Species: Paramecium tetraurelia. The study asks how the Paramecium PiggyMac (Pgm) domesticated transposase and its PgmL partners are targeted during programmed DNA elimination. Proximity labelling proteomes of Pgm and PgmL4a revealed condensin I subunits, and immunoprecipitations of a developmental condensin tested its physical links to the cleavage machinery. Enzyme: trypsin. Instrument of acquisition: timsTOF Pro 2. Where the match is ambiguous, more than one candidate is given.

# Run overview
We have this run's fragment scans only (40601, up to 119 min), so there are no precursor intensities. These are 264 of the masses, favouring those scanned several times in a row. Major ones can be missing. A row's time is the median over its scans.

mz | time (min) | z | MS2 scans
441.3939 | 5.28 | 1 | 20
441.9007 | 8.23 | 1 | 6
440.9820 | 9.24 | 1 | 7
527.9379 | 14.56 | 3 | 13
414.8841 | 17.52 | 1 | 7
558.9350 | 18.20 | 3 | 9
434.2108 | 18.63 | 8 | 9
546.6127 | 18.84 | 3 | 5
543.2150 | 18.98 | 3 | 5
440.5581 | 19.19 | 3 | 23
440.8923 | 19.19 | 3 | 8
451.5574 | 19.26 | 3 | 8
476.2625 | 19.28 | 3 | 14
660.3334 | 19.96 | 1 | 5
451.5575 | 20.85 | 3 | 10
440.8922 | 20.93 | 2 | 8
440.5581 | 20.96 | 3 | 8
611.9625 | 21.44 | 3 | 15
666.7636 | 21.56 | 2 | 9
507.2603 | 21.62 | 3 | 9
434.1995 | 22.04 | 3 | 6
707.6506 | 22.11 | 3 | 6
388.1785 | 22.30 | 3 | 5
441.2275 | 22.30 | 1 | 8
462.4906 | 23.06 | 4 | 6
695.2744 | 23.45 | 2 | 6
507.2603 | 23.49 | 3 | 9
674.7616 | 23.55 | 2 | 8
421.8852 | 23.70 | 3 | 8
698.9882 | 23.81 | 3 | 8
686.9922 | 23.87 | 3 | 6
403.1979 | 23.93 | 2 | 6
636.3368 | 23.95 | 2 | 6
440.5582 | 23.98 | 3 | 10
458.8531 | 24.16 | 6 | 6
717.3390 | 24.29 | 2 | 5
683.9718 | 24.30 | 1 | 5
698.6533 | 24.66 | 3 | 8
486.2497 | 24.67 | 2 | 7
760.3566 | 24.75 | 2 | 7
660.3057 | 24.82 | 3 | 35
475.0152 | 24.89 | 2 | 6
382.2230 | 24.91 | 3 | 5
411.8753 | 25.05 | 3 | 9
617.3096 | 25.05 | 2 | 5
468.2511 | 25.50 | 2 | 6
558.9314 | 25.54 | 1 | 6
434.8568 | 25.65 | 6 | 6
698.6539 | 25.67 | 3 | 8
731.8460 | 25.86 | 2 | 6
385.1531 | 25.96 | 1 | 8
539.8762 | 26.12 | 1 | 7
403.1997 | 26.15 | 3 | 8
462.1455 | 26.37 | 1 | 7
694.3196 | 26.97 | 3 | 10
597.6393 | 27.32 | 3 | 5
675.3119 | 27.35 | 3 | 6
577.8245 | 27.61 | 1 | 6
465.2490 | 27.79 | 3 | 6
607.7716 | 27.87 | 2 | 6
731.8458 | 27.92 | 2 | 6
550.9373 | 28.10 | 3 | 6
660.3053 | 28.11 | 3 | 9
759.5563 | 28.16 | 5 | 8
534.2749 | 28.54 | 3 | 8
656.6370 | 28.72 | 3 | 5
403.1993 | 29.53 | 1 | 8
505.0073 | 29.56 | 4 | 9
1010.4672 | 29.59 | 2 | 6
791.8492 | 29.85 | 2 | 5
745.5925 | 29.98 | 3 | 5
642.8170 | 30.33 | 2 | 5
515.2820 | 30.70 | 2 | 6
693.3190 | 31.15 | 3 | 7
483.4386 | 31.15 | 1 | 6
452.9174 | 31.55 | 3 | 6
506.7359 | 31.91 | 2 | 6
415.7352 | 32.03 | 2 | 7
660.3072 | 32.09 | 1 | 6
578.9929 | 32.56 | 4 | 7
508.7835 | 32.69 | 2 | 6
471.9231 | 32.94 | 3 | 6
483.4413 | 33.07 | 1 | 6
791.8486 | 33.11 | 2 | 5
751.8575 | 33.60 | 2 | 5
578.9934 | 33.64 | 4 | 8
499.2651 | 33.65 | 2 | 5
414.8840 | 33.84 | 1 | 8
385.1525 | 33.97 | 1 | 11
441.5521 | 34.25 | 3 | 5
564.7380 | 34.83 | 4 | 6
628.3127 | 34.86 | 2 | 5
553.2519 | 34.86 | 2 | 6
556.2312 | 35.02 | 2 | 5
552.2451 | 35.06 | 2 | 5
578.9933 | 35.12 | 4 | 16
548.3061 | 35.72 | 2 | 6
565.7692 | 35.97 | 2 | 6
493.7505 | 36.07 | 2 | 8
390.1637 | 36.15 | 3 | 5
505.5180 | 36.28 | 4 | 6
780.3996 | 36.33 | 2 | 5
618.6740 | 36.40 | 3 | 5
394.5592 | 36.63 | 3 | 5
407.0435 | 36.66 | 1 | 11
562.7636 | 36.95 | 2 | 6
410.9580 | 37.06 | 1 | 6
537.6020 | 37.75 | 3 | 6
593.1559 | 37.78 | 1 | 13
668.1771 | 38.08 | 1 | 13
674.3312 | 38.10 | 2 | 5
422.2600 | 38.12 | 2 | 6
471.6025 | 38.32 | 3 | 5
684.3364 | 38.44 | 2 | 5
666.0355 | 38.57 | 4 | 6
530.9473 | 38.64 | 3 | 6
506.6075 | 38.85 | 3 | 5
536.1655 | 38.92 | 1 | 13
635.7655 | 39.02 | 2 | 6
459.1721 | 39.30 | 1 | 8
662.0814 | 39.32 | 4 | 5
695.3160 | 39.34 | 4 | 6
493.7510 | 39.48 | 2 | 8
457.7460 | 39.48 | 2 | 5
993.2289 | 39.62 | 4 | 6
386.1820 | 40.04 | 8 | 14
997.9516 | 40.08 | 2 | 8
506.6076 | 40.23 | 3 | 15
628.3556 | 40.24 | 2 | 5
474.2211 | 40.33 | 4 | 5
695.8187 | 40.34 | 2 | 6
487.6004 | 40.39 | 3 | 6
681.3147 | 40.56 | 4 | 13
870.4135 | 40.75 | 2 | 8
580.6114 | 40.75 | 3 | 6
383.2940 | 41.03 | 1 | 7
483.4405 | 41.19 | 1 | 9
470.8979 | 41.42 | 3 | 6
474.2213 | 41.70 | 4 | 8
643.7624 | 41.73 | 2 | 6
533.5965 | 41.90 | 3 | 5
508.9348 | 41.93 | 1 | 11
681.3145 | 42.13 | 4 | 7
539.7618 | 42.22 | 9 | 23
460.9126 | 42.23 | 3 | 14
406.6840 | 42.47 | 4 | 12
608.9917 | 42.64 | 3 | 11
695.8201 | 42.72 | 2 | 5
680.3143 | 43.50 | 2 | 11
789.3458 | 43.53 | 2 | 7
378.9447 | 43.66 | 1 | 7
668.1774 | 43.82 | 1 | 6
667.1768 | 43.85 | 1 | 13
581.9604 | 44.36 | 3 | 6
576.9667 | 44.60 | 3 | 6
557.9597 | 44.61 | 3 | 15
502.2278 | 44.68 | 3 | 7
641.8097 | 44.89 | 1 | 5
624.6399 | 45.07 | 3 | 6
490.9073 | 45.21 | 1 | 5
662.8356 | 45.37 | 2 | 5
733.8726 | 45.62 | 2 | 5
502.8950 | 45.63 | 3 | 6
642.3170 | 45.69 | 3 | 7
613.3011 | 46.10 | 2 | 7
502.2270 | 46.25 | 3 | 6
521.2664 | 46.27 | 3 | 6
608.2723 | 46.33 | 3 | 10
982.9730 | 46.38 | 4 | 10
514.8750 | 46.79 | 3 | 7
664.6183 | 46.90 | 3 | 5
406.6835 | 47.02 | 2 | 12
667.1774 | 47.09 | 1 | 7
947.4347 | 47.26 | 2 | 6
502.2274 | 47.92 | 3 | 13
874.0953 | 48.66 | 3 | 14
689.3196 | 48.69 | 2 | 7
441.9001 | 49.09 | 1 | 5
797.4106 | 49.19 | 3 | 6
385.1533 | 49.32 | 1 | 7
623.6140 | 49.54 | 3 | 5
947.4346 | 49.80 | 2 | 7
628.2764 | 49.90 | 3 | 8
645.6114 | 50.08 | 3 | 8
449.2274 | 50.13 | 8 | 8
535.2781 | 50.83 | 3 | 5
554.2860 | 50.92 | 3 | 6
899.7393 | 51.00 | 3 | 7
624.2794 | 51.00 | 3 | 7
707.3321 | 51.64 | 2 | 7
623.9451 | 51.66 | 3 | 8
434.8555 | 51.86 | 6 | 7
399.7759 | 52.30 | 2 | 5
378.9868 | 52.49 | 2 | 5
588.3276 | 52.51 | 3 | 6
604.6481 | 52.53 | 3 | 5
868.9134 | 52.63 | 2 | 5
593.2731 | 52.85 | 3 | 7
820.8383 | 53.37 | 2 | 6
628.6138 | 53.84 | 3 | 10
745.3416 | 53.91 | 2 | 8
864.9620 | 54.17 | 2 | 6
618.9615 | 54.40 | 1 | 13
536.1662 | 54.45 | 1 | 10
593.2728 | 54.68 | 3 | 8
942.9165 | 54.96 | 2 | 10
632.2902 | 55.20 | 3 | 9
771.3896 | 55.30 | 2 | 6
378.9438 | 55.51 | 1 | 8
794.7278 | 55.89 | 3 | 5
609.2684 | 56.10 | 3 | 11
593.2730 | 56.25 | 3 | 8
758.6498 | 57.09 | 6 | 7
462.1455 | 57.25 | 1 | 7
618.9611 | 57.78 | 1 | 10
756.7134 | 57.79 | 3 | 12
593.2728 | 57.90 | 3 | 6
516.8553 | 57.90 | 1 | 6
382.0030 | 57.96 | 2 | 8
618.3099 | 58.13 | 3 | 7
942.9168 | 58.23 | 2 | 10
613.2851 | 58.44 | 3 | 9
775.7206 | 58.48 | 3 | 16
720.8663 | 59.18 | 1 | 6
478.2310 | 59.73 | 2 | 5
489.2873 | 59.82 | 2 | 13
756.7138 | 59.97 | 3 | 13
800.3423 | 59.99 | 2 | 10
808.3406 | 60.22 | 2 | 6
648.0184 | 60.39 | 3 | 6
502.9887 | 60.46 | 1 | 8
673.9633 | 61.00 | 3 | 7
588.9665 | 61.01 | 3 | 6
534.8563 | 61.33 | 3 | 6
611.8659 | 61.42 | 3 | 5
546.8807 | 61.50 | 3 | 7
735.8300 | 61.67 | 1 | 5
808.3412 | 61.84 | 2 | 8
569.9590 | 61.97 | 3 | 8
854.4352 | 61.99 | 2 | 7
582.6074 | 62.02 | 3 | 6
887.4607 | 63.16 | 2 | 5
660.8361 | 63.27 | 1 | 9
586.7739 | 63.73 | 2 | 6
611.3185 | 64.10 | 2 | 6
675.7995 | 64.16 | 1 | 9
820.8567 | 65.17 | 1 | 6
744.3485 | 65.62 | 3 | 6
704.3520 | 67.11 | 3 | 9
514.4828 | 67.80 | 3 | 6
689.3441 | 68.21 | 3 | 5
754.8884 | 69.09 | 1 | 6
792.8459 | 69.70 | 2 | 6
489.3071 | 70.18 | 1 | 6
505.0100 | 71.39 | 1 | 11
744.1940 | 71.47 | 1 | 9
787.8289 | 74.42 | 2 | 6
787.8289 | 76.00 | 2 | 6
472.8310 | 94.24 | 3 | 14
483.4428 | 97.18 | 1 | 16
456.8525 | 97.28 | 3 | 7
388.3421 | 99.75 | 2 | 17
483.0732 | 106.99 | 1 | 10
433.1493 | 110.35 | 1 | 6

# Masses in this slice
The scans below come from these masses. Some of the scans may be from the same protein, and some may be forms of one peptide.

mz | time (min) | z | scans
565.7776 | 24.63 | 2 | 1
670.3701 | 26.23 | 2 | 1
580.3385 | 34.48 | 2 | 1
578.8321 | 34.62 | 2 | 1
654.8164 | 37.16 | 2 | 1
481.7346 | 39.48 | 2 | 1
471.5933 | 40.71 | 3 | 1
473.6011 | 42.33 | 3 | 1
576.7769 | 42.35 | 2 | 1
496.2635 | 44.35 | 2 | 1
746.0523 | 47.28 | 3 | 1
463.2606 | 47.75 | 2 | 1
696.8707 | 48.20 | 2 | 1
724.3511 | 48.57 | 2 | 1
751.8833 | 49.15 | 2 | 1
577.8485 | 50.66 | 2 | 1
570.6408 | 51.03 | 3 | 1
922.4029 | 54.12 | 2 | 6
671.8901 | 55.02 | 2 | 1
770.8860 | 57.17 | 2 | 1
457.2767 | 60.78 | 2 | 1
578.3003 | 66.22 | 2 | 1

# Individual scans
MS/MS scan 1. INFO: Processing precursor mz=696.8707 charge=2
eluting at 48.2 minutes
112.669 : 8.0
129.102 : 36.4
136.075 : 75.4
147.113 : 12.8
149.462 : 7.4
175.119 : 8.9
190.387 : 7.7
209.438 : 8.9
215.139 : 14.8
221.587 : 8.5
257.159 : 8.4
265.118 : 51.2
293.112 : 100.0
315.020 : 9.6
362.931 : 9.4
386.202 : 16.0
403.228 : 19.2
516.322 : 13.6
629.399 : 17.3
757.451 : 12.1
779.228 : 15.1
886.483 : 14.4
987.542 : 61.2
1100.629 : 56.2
Fragment ions: {"y1": 147.11, "y3": 403.23, "y4": 516.32, "y5": 629.40, "y6": 757.45, "y7": 886.48, "y8": 987.54, "y9": 1100.63, "b2": 293.11, "y1-18": 129.10, "y2-18": 257.16, "y3-17": 386.20, "a2": 265.12, "IT internal": 215.14, "immonium Y": 136.08}
First choice: YEITEQIIQQK
ID confidence: 99%
Alternatives: nothing close
From: G-patch domain-containing protein (GSPATT00028819001, A0BGW7)

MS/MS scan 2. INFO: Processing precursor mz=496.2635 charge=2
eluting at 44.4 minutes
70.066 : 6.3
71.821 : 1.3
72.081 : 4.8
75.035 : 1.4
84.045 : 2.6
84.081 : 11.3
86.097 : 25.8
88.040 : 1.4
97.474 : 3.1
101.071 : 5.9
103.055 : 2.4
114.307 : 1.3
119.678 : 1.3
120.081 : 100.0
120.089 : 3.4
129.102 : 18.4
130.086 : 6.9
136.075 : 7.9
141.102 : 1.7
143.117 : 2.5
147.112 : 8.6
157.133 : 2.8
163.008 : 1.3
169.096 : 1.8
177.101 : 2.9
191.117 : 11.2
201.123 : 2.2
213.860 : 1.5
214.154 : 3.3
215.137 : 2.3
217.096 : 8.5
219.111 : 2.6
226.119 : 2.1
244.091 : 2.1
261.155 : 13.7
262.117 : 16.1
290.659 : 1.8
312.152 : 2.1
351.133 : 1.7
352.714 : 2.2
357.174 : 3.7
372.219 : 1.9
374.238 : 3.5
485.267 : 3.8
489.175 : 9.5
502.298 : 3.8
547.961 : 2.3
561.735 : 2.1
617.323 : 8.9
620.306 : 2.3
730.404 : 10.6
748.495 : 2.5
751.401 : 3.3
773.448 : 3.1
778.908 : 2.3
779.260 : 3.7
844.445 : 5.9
Fragment ions: {"y1": 147.11, "y2": 261.16, "y3": 374.24, "y4": 502.30, "y5": 617.32, "y6": 730.40, "y7": 844.45, "b2": 262.12, "y1-18": 129.10, "y1-17": 130.09, "y4-17": 485.27, "DQ internal": 244.09, "LDQ internal": 357.17, "immonium Q-17": 84.05, "immonium K-17": 84.08, "immonium L/I": 86.10, "immonium D": 88.04, "immonium Q": 101.07, "immonium F": 120.08}
First choice: FNLDQLNK
ID confidence: 99%
Alternatives: nothing close
From: serine--tRNA ligase (GSPATT00006302001, A0C4T6)

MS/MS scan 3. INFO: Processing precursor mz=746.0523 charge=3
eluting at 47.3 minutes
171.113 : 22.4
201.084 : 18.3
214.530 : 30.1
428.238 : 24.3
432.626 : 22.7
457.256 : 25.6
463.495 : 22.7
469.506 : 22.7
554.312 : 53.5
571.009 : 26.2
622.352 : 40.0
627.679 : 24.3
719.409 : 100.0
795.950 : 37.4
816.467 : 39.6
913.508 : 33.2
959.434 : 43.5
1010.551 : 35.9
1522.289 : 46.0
Fragment ions: {"y6": 622.35, "y7": 719.41, "y8": 816.47, "y9": 913.51, "y9^2": 457.26, "y10": 1010.55, "y11^2": 554.31, "b2": 171.11}
First choice: AVANFNENPTAPPPPPPPPPSK
ID confidence: 90%
Alternatives: nothing close
From: WH2 domain-containing protein (GSPATT00009881001, A0CS42)

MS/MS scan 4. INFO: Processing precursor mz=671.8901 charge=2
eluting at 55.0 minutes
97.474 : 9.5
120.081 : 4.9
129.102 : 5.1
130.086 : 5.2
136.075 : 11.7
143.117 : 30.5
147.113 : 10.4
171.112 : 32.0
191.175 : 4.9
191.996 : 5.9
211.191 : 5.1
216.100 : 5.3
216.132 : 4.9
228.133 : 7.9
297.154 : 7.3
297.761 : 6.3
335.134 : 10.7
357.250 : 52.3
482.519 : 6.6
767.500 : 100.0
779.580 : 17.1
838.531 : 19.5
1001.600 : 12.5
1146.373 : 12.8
Fragment ions: {"y1": 147.11, "y3": 357.25, "y7": 767.50, "y8": 838.53, "y9": 1001.60, "b2": 171.11, "b3": 228.13, "y1-18": 129.10, "y1-17": 130.09, "a2": 143.12, "GNY internal": 335.13, "immonium Y": 136.08}
First choice: VAGNYAPTVLPLK
ID confidence: 99%
Alternatives: nothing close
From: a variant or close relative of Branched-chain-amino-acid aminotransferase (GSPATT00018967001, A0DP04)

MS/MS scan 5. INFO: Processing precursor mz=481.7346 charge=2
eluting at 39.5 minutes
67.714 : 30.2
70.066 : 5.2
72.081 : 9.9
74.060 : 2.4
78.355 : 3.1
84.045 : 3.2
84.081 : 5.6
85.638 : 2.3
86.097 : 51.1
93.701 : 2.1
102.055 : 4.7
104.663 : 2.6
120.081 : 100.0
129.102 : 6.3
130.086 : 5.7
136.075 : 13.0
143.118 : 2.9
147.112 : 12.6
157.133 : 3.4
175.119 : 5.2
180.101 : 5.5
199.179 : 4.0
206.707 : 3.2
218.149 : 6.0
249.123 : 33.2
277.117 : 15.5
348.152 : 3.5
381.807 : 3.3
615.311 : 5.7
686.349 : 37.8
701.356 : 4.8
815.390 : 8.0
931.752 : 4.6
Fragment ions: {"y1": 147.11, "y2": 218.15, "y5": 615.31, "y6": 686.35, "y7": 815.39, "b2": 277.12, "b3": 348.15, "y1-18": 129.10, "y1-17": 130.09, "a2": 249.12, "immonium E-18": 84.05, "immonium K-17": 84.08, "immonium E": 102.06, "immonium F": 120.08, "immonium Y": 136.08}
First choice: FEASYFAK
ID confidence: 99%
Alternatives: nothing close
From: Uncharacterized protein (GSPATT00012184001, A0D0R5)

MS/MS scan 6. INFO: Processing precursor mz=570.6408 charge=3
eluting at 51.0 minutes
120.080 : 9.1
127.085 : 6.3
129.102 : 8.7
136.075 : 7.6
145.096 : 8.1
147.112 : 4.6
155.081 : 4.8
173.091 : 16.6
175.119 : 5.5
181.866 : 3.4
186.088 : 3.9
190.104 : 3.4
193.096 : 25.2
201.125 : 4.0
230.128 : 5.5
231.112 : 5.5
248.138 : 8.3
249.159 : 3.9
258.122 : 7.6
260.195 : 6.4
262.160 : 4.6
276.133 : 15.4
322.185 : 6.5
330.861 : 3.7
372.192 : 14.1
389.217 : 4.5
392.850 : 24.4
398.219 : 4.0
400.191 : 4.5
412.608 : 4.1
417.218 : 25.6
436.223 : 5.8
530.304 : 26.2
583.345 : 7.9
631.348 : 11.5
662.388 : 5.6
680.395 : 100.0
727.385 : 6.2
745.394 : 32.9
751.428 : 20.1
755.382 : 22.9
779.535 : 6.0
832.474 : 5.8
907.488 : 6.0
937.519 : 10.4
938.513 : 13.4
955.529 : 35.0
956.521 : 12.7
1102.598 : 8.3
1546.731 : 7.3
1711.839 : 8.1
Fragment ions: {"y1": 175.12, "y3": 417.22, "y4": 530.30, "y5": 631.35, "y6": 745.39, "y8": 955.53, "y9": 1102.60, "b2": 173.09, "b7": 755.38, "y3-17": 400.19, "y6-18": 727.39, "y8-18": 937.52, "b2-18": 155.08, "a2": 145.10, "ALH internal": 322.19, "LHF internal": 398.22, "immonium F": 120.08}
First choice: ATNALHFPLNTLNQR
ID confidence: 99%
Alternatives: nothing close
From: Transmembrane protein (GSPATT00000049001, A0BAP7)
Another precursor seems to contribute: QFIAPPPELK [z=2] - y1 147.11, y2 260.20, b2 276.13, b3 389.22, y5 583.35, y6 680.40, y7 751.43

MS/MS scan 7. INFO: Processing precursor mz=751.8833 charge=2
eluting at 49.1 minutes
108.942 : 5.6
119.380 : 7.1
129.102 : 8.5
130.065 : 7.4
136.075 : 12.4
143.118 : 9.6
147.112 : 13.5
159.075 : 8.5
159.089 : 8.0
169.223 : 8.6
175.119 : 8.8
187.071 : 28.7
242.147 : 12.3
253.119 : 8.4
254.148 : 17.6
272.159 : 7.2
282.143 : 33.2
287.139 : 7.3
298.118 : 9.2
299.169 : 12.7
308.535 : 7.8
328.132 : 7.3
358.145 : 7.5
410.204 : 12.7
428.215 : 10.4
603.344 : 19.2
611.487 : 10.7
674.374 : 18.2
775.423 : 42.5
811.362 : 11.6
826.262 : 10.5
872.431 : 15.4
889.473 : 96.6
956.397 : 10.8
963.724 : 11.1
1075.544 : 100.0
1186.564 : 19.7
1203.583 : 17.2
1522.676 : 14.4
Fragment ions: {"y1": 147.11, "y5": 603.34, "y6": 674.37, "y7": 775.42, "y8": 889.47, "y9": 1075.54, "b2": 187.07, "b4": 428.22, "y1-18": 129.10, "y8-17": 872.43, "y10-17": 1186.56, "b3-18": 282.14, "b4-18": 410.20, "b7-18": 811.36, "a2": 159.08, "a3": 272.16, "IQ internal": 242.15, "GIQ internal": 299.17, "immonium W": 159.09}
First choice: EGIQWNTATNQLK
ID confidence: 99%
Alternatives: nothing close
From: Uncharacterized protein (GSPATT00012184001, A0D0R5)

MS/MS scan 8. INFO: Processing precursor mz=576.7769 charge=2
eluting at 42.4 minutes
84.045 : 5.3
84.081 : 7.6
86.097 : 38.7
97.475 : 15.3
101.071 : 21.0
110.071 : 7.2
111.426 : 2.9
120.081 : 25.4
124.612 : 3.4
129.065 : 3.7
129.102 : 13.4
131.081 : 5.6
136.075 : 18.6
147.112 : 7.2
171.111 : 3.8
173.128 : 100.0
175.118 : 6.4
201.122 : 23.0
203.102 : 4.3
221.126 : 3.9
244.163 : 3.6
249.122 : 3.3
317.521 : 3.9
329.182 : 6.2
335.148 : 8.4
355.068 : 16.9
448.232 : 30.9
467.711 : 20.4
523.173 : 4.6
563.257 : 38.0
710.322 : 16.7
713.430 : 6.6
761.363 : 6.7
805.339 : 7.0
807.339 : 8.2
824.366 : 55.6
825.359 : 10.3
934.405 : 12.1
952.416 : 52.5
Fragment ions: {"y1": 175.12, "y2": 335.15, "y3": 448.23, "y4": 563.26, "y5": 710.32, "y6": 824.37, "y7": 952.42, "b2": 201.12, "b3": 329.18, "y6-17": 807.34, "y7-18": 934.41, "y7-18^2": 467.71, "a2": 173.13, "immonium Q-17": 84.05, "immonium L/I": 86.10, "immonium Q": 101.07, "immonium F": 120.08}
First choice: SIQNFDIC[Carbamidomethyl]R
ID confidence: 99%
Alternatives: nothing close
From: fumarate hydratase (GSPATT00011064001, A0CXB5)

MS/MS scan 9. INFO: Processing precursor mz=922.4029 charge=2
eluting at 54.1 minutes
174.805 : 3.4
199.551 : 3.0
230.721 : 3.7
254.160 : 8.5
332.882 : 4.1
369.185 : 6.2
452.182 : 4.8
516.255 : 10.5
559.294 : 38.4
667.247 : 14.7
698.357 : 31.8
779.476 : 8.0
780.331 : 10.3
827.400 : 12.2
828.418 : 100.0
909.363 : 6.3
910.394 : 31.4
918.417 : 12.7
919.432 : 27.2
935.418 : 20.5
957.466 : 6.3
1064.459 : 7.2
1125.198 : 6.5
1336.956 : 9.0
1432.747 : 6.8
Fragment ions: no ion series assigned
First choice: not identified

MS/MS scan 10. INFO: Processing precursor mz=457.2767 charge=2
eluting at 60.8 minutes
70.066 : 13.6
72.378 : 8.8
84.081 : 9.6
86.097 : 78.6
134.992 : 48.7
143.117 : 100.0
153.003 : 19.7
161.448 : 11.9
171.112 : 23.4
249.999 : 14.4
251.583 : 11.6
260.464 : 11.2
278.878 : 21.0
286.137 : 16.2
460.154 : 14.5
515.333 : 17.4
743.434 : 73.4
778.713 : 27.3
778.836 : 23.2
Fragment ions: {"y4": 515.33, "y6": 743.43, "b2": 171.11, "b3": 286.14, "a2": 143.12, "immonium L/I": 86.10}
First choice: GLDINLLR
ID confidence: 85%
Alternatives: another sequence or form (confidence 15%)
From: serine--tRNA ligase (GSPATT00006302001, A0C4T6)

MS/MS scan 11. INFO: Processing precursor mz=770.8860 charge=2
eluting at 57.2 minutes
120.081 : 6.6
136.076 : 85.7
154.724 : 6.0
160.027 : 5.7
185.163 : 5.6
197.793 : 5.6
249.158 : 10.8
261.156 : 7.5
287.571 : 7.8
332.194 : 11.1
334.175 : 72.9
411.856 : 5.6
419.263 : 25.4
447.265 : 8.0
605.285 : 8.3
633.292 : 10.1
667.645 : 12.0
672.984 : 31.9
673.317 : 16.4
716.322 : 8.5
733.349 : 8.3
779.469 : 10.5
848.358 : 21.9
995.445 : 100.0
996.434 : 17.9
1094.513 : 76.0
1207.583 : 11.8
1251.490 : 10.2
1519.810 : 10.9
Fragment ions: {"y2": 261.16, "y3": 332.19, "y6": 605.29, "y7": 733.35, "y9": 995.45, "y10": 1094.51, "y11": 1207.58, "b3": 334.18, "b4": 447.27, "y7-17": 716.32, "a4": 419.26, "immonium F": 120.08, "immonium Y": 136.08}
First choice: IGYIVFDQASDANK
ID confidence: 99%
Alternatives: nothing close
From: Polyadenylate-binding protein (GSPATT00037691001, A0CEN5)

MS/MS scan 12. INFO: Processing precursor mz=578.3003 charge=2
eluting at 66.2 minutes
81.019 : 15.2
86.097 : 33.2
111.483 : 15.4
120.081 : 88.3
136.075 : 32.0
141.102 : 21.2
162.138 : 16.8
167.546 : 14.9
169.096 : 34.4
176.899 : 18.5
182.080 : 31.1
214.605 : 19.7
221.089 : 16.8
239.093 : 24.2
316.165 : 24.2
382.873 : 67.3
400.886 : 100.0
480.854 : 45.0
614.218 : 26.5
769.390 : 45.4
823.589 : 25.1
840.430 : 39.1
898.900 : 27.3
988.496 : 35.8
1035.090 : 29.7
Fragment ions: {"y6": 769.39, "y7": 840.43, "b2": 169.10, "b3": 316.17, "a2": 141.10, "immonium F": 120.08}
First choice: APFAFVSFNR
ID confidence: 90%
Alternatives: nothing close
From: Polyadenylate-binding protein (GSPATT00037691001, A0CEN5)

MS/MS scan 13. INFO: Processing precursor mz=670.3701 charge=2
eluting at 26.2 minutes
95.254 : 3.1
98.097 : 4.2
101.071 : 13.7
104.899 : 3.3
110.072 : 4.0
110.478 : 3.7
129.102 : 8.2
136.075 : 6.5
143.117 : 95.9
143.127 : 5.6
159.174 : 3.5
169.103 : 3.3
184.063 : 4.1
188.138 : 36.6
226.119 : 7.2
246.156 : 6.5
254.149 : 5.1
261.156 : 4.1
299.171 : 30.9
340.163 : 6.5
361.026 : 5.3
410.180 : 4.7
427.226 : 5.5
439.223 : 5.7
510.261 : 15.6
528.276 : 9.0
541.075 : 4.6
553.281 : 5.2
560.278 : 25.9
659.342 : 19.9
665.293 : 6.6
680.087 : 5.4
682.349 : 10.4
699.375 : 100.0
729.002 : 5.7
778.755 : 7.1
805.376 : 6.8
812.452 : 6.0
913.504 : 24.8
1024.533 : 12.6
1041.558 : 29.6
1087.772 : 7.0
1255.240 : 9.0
Fragment ions: {"y2": 261.16, "y6": 699.38, "y7": 812.45, "y8": 913.50, "y9": 1041.56, "b2": 299.17, "b3": 427.23, "b4": 528.28, "y1-18": 129.10, "y6-17": 682.35, "y9-17": 1024.53, "b4-18": 510.26, "a1": 143.12, "PQ internal": 226.12, "PQN internal": 340.16, "immonium Q": 101.07}
First choice: [Carbamidomethyl]-IQQTLPQNVNK
ID confidence: 75%
Alternatives: another sequence or form (confidence 25%)
From: Ribosomal protein L38e (GSPATT00031442001, A0BRP4), if the peptide is right

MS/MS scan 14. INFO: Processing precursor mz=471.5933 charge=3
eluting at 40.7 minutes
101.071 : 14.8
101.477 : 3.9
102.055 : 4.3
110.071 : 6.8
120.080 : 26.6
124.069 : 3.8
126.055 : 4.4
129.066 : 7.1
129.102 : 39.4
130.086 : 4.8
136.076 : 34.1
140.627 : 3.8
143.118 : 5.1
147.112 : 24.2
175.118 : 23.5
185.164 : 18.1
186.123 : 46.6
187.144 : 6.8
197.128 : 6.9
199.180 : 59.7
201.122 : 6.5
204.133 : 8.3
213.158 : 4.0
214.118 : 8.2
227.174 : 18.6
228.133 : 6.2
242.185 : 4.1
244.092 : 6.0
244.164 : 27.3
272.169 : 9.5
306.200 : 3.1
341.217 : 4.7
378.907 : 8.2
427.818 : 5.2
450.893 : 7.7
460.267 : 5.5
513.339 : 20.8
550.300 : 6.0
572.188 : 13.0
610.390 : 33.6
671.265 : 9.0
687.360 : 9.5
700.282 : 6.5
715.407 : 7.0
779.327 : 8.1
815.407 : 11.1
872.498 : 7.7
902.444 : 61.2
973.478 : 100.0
Fragment ions: {"y1": 175.12, "y4": 550.30, "y5": 687.36, "y7": 815.41, "y8": 902.44, "y9": 973.48, "b2": 227.17, "b3": 341.22, "a2": 199.18, "GA-28 internal": 101.07, "GA internal": 129.07, "NV-28 internal": 186.12, "NV internal": 214.12, "IN internal": 228.13, "immonium E": 102.06, "immonium H": 110.07, "immonium F": 120.08}
First choice: IINVASGAHEFVR
ID confidence: 99%
Alternatives: nothing close
From: Uncharacterized protein (GSPATT00014018001, A0D7N4)

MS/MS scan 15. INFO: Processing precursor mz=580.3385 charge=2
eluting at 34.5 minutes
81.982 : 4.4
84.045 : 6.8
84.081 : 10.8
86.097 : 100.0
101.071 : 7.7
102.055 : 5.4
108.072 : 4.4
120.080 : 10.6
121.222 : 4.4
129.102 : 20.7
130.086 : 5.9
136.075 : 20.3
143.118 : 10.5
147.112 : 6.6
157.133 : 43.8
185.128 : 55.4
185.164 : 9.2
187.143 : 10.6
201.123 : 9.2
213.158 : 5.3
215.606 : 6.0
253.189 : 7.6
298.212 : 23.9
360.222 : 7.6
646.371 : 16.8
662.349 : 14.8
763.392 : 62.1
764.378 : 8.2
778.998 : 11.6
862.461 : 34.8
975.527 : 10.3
Fragment ions: {"y1": 147.11, "y4": 360.22, "y8": 662.35, "y9": 763.39, "y10": 862.46, "b2": 185.13, "b3": 298.21, "y1-18": 129.10, "y1-17": 130.09, "a2": 157.13, "IV-28 internal": 185.16, "VT internal": 201.12, "IV internal": 213.16, "immonium K-17": 84.08, "immonium L/I": 86.10}
First choice: IAIVTGSSAGVGK
ID confidence: 99%
Alternatives: nothing close
From: Uncharacterized protein (GSPATT00014018001, A0D7N4)

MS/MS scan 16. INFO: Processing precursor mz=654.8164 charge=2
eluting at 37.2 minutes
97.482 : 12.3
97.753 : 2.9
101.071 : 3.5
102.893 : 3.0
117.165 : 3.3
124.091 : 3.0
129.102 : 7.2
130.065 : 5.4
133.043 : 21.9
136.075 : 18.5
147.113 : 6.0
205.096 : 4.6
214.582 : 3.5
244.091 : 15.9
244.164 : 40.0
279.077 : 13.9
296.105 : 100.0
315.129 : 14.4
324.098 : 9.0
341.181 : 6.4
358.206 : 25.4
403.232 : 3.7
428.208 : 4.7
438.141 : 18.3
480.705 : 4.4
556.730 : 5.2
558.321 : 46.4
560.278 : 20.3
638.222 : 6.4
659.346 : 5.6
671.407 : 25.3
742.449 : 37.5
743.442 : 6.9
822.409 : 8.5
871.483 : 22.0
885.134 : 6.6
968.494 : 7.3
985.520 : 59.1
Fragment ions: {"y1": 147.11, "y2": 244.16, "y3": 358.21, "y5": 558.32, "y6": 671.41, "y7": 742.45, "y8": 871.48, "y9": 985.52, "b2": 324.10, "b3": 438.14, "b5": 638.22, "y1-18": 129.10, "y3-17": 341.18, "y9-17": 968.49, "a1": 133.04, "a2": 296.11, "NE internal": 244.09, "NEA internal": 315.13, "NEAI internal": 428.21, "immonium Y": 136.08}
First choice: C[Carbamidomethyl]YNEAISINPK
ID confidence: 99%
Alternatives: nothing close
From: Uncharacterized protein (GSPATT00035321001, A0C5X5)

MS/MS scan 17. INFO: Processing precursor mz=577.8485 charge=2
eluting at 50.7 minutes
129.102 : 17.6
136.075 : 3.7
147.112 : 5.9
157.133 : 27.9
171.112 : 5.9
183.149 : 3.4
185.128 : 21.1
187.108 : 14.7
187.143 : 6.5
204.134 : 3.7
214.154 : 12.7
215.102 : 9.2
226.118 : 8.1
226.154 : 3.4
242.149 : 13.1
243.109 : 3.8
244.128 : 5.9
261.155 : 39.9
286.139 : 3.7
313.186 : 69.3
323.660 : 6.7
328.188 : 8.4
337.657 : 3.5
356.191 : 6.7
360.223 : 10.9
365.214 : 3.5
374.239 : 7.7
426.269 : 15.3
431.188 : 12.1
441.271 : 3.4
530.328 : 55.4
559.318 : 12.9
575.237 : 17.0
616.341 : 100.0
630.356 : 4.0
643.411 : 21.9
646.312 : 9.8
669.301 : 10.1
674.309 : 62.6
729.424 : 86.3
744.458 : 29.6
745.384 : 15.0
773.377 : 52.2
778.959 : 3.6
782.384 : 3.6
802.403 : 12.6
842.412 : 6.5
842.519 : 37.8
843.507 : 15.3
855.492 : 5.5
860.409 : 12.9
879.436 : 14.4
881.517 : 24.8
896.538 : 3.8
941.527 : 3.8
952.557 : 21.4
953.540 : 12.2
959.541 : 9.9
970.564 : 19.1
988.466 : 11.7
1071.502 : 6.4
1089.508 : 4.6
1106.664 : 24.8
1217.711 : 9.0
Fragment ions: {"y1": 147.11, "y2": 204.13, "y3": 261.16, "y4": 374.24, "y6": 559.32, "y7": 616.34, "y8": 729.42, "y8^2": 365.21, "y10": 970.56, "b2": 185.13, "b3": 313.19, "b4": 426.27, "y1-18": 129.10, "y2-17": 187.11, "y3-17": 244.13, "y10-17": 953.54, "a2": 157.13, "LG internal": 171.11, "IQ-28 internal": 214.15, "IQ internal": 242.15, "GGQ internal": 243.11, "LGGQ internal": 356.19}
First choice: AIQILGGQIGGK
ID confidence: 99%
Alternatives: nothing close
From: fumarate hydratase (GSPATT00011064001, A0CXB5)
Another precursor seems to contribute: TSDRDVVSQTIGLVNK [z=3] - y3 360.22, y5 530.33, b5 575.24, y6 643.41, b6 674.31, y7 744.46, b7 773.38, b8 860.41, b9 988.47, b10 1089.51

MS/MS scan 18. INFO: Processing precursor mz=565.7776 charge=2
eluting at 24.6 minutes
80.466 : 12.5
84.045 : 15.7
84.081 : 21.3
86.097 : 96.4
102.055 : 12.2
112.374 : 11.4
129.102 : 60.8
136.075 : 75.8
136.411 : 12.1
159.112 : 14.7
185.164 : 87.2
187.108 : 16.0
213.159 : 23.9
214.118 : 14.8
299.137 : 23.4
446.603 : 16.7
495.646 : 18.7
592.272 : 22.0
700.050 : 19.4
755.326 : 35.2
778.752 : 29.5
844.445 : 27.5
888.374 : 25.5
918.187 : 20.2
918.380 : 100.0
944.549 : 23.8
Fragment ions: {"y5": 592.27, "y6": 755.33, "y7": 918.38, "b2": 213.16, "a2": 185.16, "immonium E-18": 84.05, "immonium L/I": 86.10, "immonium E": 102.06, "immonium Y": 136.08}
First choice: LVYYSSENR
ID confidence: 90%
Alternatives: nothing close
From: Transmembrane protein (GSPATT00000049001, A0BAP7)

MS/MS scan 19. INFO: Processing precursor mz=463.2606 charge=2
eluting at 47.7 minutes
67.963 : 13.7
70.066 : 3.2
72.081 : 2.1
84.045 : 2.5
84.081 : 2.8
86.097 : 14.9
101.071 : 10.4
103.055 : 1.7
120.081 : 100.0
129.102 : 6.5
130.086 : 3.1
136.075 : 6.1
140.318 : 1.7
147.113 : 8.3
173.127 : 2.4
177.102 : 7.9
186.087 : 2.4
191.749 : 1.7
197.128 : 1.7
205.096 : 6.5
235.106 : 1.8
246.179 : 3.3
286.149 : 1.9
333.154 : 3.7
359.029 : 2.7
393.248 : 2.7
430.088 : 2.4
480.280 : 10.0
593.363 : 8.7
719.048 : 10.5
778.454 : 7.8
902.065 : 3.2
Fragment ions: {"y1": 147.11, "y2": 246.18, "y3": 393.25, "y4": 480.28, "y5": 593.36, "b2": 205.10, "b3": 333.15, "y1-18": 129.10, "y1-17": 130.09, "a2": 177.10, "GQ internal": 186.09, "SF internal": 235.11, "immonium V": 72.08, "immonium Q-17": 84.05, "immonium K-17": 84.08, "immonium L/I": 86.10, "immonium Q": 101.07, "immonium F": 120.08}
First choice: FGQISFVK
ID confidence: 99%
Alternatives: nothing close
From: Polyadenylate-binding protein (GSPATT00037691001, A0CEN5)

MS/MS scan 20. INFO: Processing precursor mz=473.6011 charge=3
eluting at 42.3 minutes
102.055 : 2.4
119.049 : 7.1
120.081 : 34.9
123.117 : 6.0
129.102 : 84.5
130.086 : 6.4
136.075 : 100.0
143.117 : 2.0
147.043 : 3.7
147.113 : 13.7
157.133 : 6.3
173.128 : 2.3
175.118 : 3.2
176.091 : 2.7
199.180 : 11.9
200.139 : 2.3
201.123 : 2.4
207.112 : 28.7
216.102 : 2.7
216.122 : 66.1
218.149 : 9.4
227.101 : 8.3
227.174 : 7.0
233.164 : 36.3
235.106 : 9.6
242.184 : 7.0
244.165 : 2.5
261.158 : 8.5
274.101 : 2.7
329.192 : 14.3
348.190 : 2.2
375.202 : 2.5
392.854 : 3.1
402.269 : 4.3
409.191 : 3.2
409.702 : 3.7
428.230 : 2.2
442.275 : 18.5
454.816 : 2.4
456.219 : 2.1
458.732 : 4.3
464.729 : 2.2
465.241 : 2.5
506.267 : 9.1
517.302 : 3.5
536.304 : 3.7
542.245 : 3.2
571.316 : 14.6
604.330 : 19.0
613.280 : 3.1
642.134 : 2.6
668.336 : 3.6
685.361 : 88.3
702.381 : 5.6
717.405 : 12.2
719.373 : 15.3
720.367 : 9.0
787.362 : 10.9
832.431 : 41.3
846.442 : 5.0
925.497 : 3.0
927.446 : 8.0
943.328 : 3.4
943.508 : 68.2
Fragment ions: {"y1": 147.11, "y2": 218.15, "y4": 402.27, "y5": 517.30, "y6": 604.33, "y7": 717.41, "y8": 846.44, "y9": 943.51, "y10^2": 536.30, "b2": 235.11, "b3": 348.19, "b6": 702.38, "y1-18": 129.10, "y1-17": 130.09, "y2-18": 200.14, "y2-17": 201.12, "y9-18": 925.50, "b6-17": 685.36, "a2": 207.11, "PE internal": 227.10, "LK internal": 242.18, "SDA internal": 274.10, "PEISD internal": 542.25, "PEISDA internal": 613.28, "immonium E": 102.06, "immonium Y": 136.08}
First choice: YALKPEISDAIAK
ID confidence: 99%
Alternatives: nothing close
From: fumarate hydratase (GSPATT00011064001, A0CXB5)

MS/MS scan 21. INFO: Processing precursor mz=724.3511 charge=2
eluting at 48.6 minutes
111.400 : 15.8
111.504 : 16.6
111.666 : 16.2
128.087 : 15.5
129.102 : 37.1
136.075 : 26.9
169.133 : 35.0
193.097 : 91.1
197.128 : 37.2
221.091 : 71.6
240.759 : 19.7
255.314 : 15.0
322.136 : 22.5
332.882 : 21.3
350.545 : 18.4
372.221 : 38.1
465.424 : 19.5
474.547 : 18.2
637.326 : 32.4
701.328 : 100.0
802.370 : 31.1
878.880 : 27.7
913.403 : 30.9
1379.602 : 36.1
Fragment ions: {"y5": 701.33, "y6": 802.37, "b2": 221.09, "b3": 322.14, "y1-18": 129.10, "y7-17": 913.40, "a2": 193.10, "PV-28 internal": 169.13, "PV internal": 197.13, "immonium Y": 136.08}
First choice: GYTPVQTPYFM[Oxidation]K
ID confidence: 90%
Alternatives: nothing close
From: serine--tRNA ligase (GSPATT00006302001, A0C4T6)

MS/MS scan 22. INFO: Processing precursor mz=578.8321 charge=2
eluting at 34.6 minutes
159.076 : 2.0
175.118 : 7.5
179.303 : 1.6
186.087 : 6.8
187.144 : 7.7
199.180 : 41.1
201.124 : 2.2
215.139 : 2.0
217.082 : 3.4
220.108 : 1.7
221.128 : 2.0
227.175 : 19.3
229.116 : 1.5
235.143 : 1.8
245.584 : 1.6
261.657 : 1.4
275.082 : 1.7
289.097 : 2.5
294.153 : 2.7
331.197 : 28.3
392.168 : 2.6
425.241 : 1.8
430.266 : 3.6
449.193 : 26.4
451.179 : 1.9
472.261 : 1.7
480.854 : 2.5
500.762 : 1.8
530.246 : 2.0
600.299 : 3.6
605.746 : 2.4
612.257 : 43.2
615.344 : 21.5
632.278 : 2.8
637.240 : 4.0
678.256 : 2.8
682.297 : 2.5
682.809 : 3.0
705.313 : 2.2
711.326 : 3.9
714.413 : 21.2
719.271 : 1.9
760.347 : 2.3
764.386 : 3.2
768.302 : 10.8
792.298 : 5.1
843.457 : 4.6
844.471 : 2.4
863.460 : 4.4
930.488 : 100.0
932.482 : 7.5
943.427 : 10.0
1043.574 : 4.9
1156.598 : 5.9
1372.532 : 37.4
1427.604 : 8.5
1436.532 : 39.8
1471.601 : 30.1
Fragment ions: {"y3": 331.20, "y4": 430.27, "y6": 615.34, "y7": 714.41, "y8": 843.46, "y9": 930.49, "y10": 1043.57, "b2": 227.18, "b4-18": 425.24, "a2": 199.18, "GQ internal": 186.09, "LS internal": 201.12, "SE internal": 217.08, "EV internal": 229.12}
First choice: ILSEVGQVPSK
ID confidence: 99%
Alternatives: nothing close
From: 40S ribosomal protein S17 (GSPATT00004094001, A0ED58)

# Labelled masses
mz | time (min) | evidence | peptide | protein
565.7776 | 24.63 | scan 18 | LVYYSSENR | Transmembrane protein (A0BAP7)
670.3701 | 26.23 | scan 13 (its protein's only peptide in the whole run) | [Carbamidomethyl]-IQQTLPQNVNK (uncertain) | Ribosomal protein L38e (A0BRP4), if the peptide is right (rests on one peptide)
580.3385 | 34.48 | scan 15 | IAIVTGSSAGVGK | Uncharacterized protein (A0D7N4)
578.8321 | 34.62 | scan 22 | ILSEVGQVPSK | 40S ribosomal protein S17 (A0ED58)
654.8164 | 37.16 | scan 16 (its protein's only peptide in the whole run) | C[Carbamidomethyl]YNEAISINPK | Uncharacterized protein (A0C5X5) (rests on one peptide)
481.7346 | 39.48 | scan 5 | FEASYFAK | Uncharacterized protein (A0D0R5)
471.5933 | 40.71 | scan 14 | IINVASGAHEFVR | Uncharacterized protein (A0D7N4)
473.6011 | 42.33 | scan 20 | YALKPEISDAIAK | fumarate hydratase (A0CXB5)
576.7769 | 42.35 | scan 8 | SIQNFDIC[Carbamidomethyl]R | fumarate hydratase (A0CXB5)
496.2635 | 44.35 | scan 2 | FNLDQLNK | serine--tRNA ligase (A0C4T6)
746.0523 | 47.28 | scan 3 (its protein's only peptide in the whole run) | AVANFNENPTAPPPPPPPPPSK | WH2 domain-containing protein (A0CS42) (rests on one peptide)
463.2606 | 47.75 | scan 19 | FGQISFVK | Polyadenylate-binding protein (A0CEN5)
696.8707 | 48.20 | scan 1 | YEITEQIIQQK | G-patch domain-containing protein (A0BGW7)
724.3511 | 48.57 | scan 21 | GYTPVQTPYFM[Oxidation]K | serine--tRNA ligase (A0C4T6)
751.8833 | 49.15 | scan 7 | EGIQWNTATNQLK | Uncharacterized protein (A0D0R5)
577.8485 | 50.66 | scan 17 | AIQILGGQIGGK | fumarate hydratase (A0CXB5)
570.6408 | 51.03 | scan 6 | ATNALHFPLNTLNQR | Transmembrane protein (A0BAP7)
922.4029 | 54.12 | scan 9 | no label | -
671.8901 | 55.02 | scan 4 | VAGNYAPTVLPLK | a variant or close relative of Branched-chain-amino-acid aminotransferase (A0DP04)
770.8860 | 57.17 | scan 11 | IGYIVFDQASDANK | Polyadenylate-binding protein (A0CEN5)
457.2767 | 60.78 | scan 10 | GLDINLLR | serine--tRNA ligase (A0C4T6)
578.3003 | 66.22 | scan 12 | APFAFVSFNR | Polyadenylate-binding protein (A0CEN5)

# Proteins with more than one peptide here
- Scans 2, 10 and 21: 3 peptides of serine--tRNA ligase (GSPATT00006302001, A0C4T6). These scans cover residues 2-9, 48-55 and 200-211 of its 451 residues.
- Scans 5 and 7: 2 peptides of Uncharacterized protein (GSPATT00012184001, A0D0R5). These scans cover residues 82-89 and 140-152 of its 275 residues.
- Scans 6 and 18: 2 peptides of Transmembrane protein (GSPATT00000049001, A0BAP7). These scans cover residues 106-114 and 128-142 of its 206 residues.
- Scans 8, 17 and 20: 3 peptides of fumarate hydratase (GSPATT00011064001, A0CXB5). These scans cover residues 44-52, 79-91 and 130-141 of its 484 residues.
- Scans 11, 12 and 19: 3 peptides of Polyadenylate-binding protein (GSPATT00037691001, A0CEN5). These scans cover residues 78-85, 285-294 and 388-401 of its 620 residues.
- Scans 14 and 15: 2 peptides of Uncharacterized protein (GSPATT00014018001, A0D7N4). These scans cover residues 39-51 and 166-178 of its 321 residues.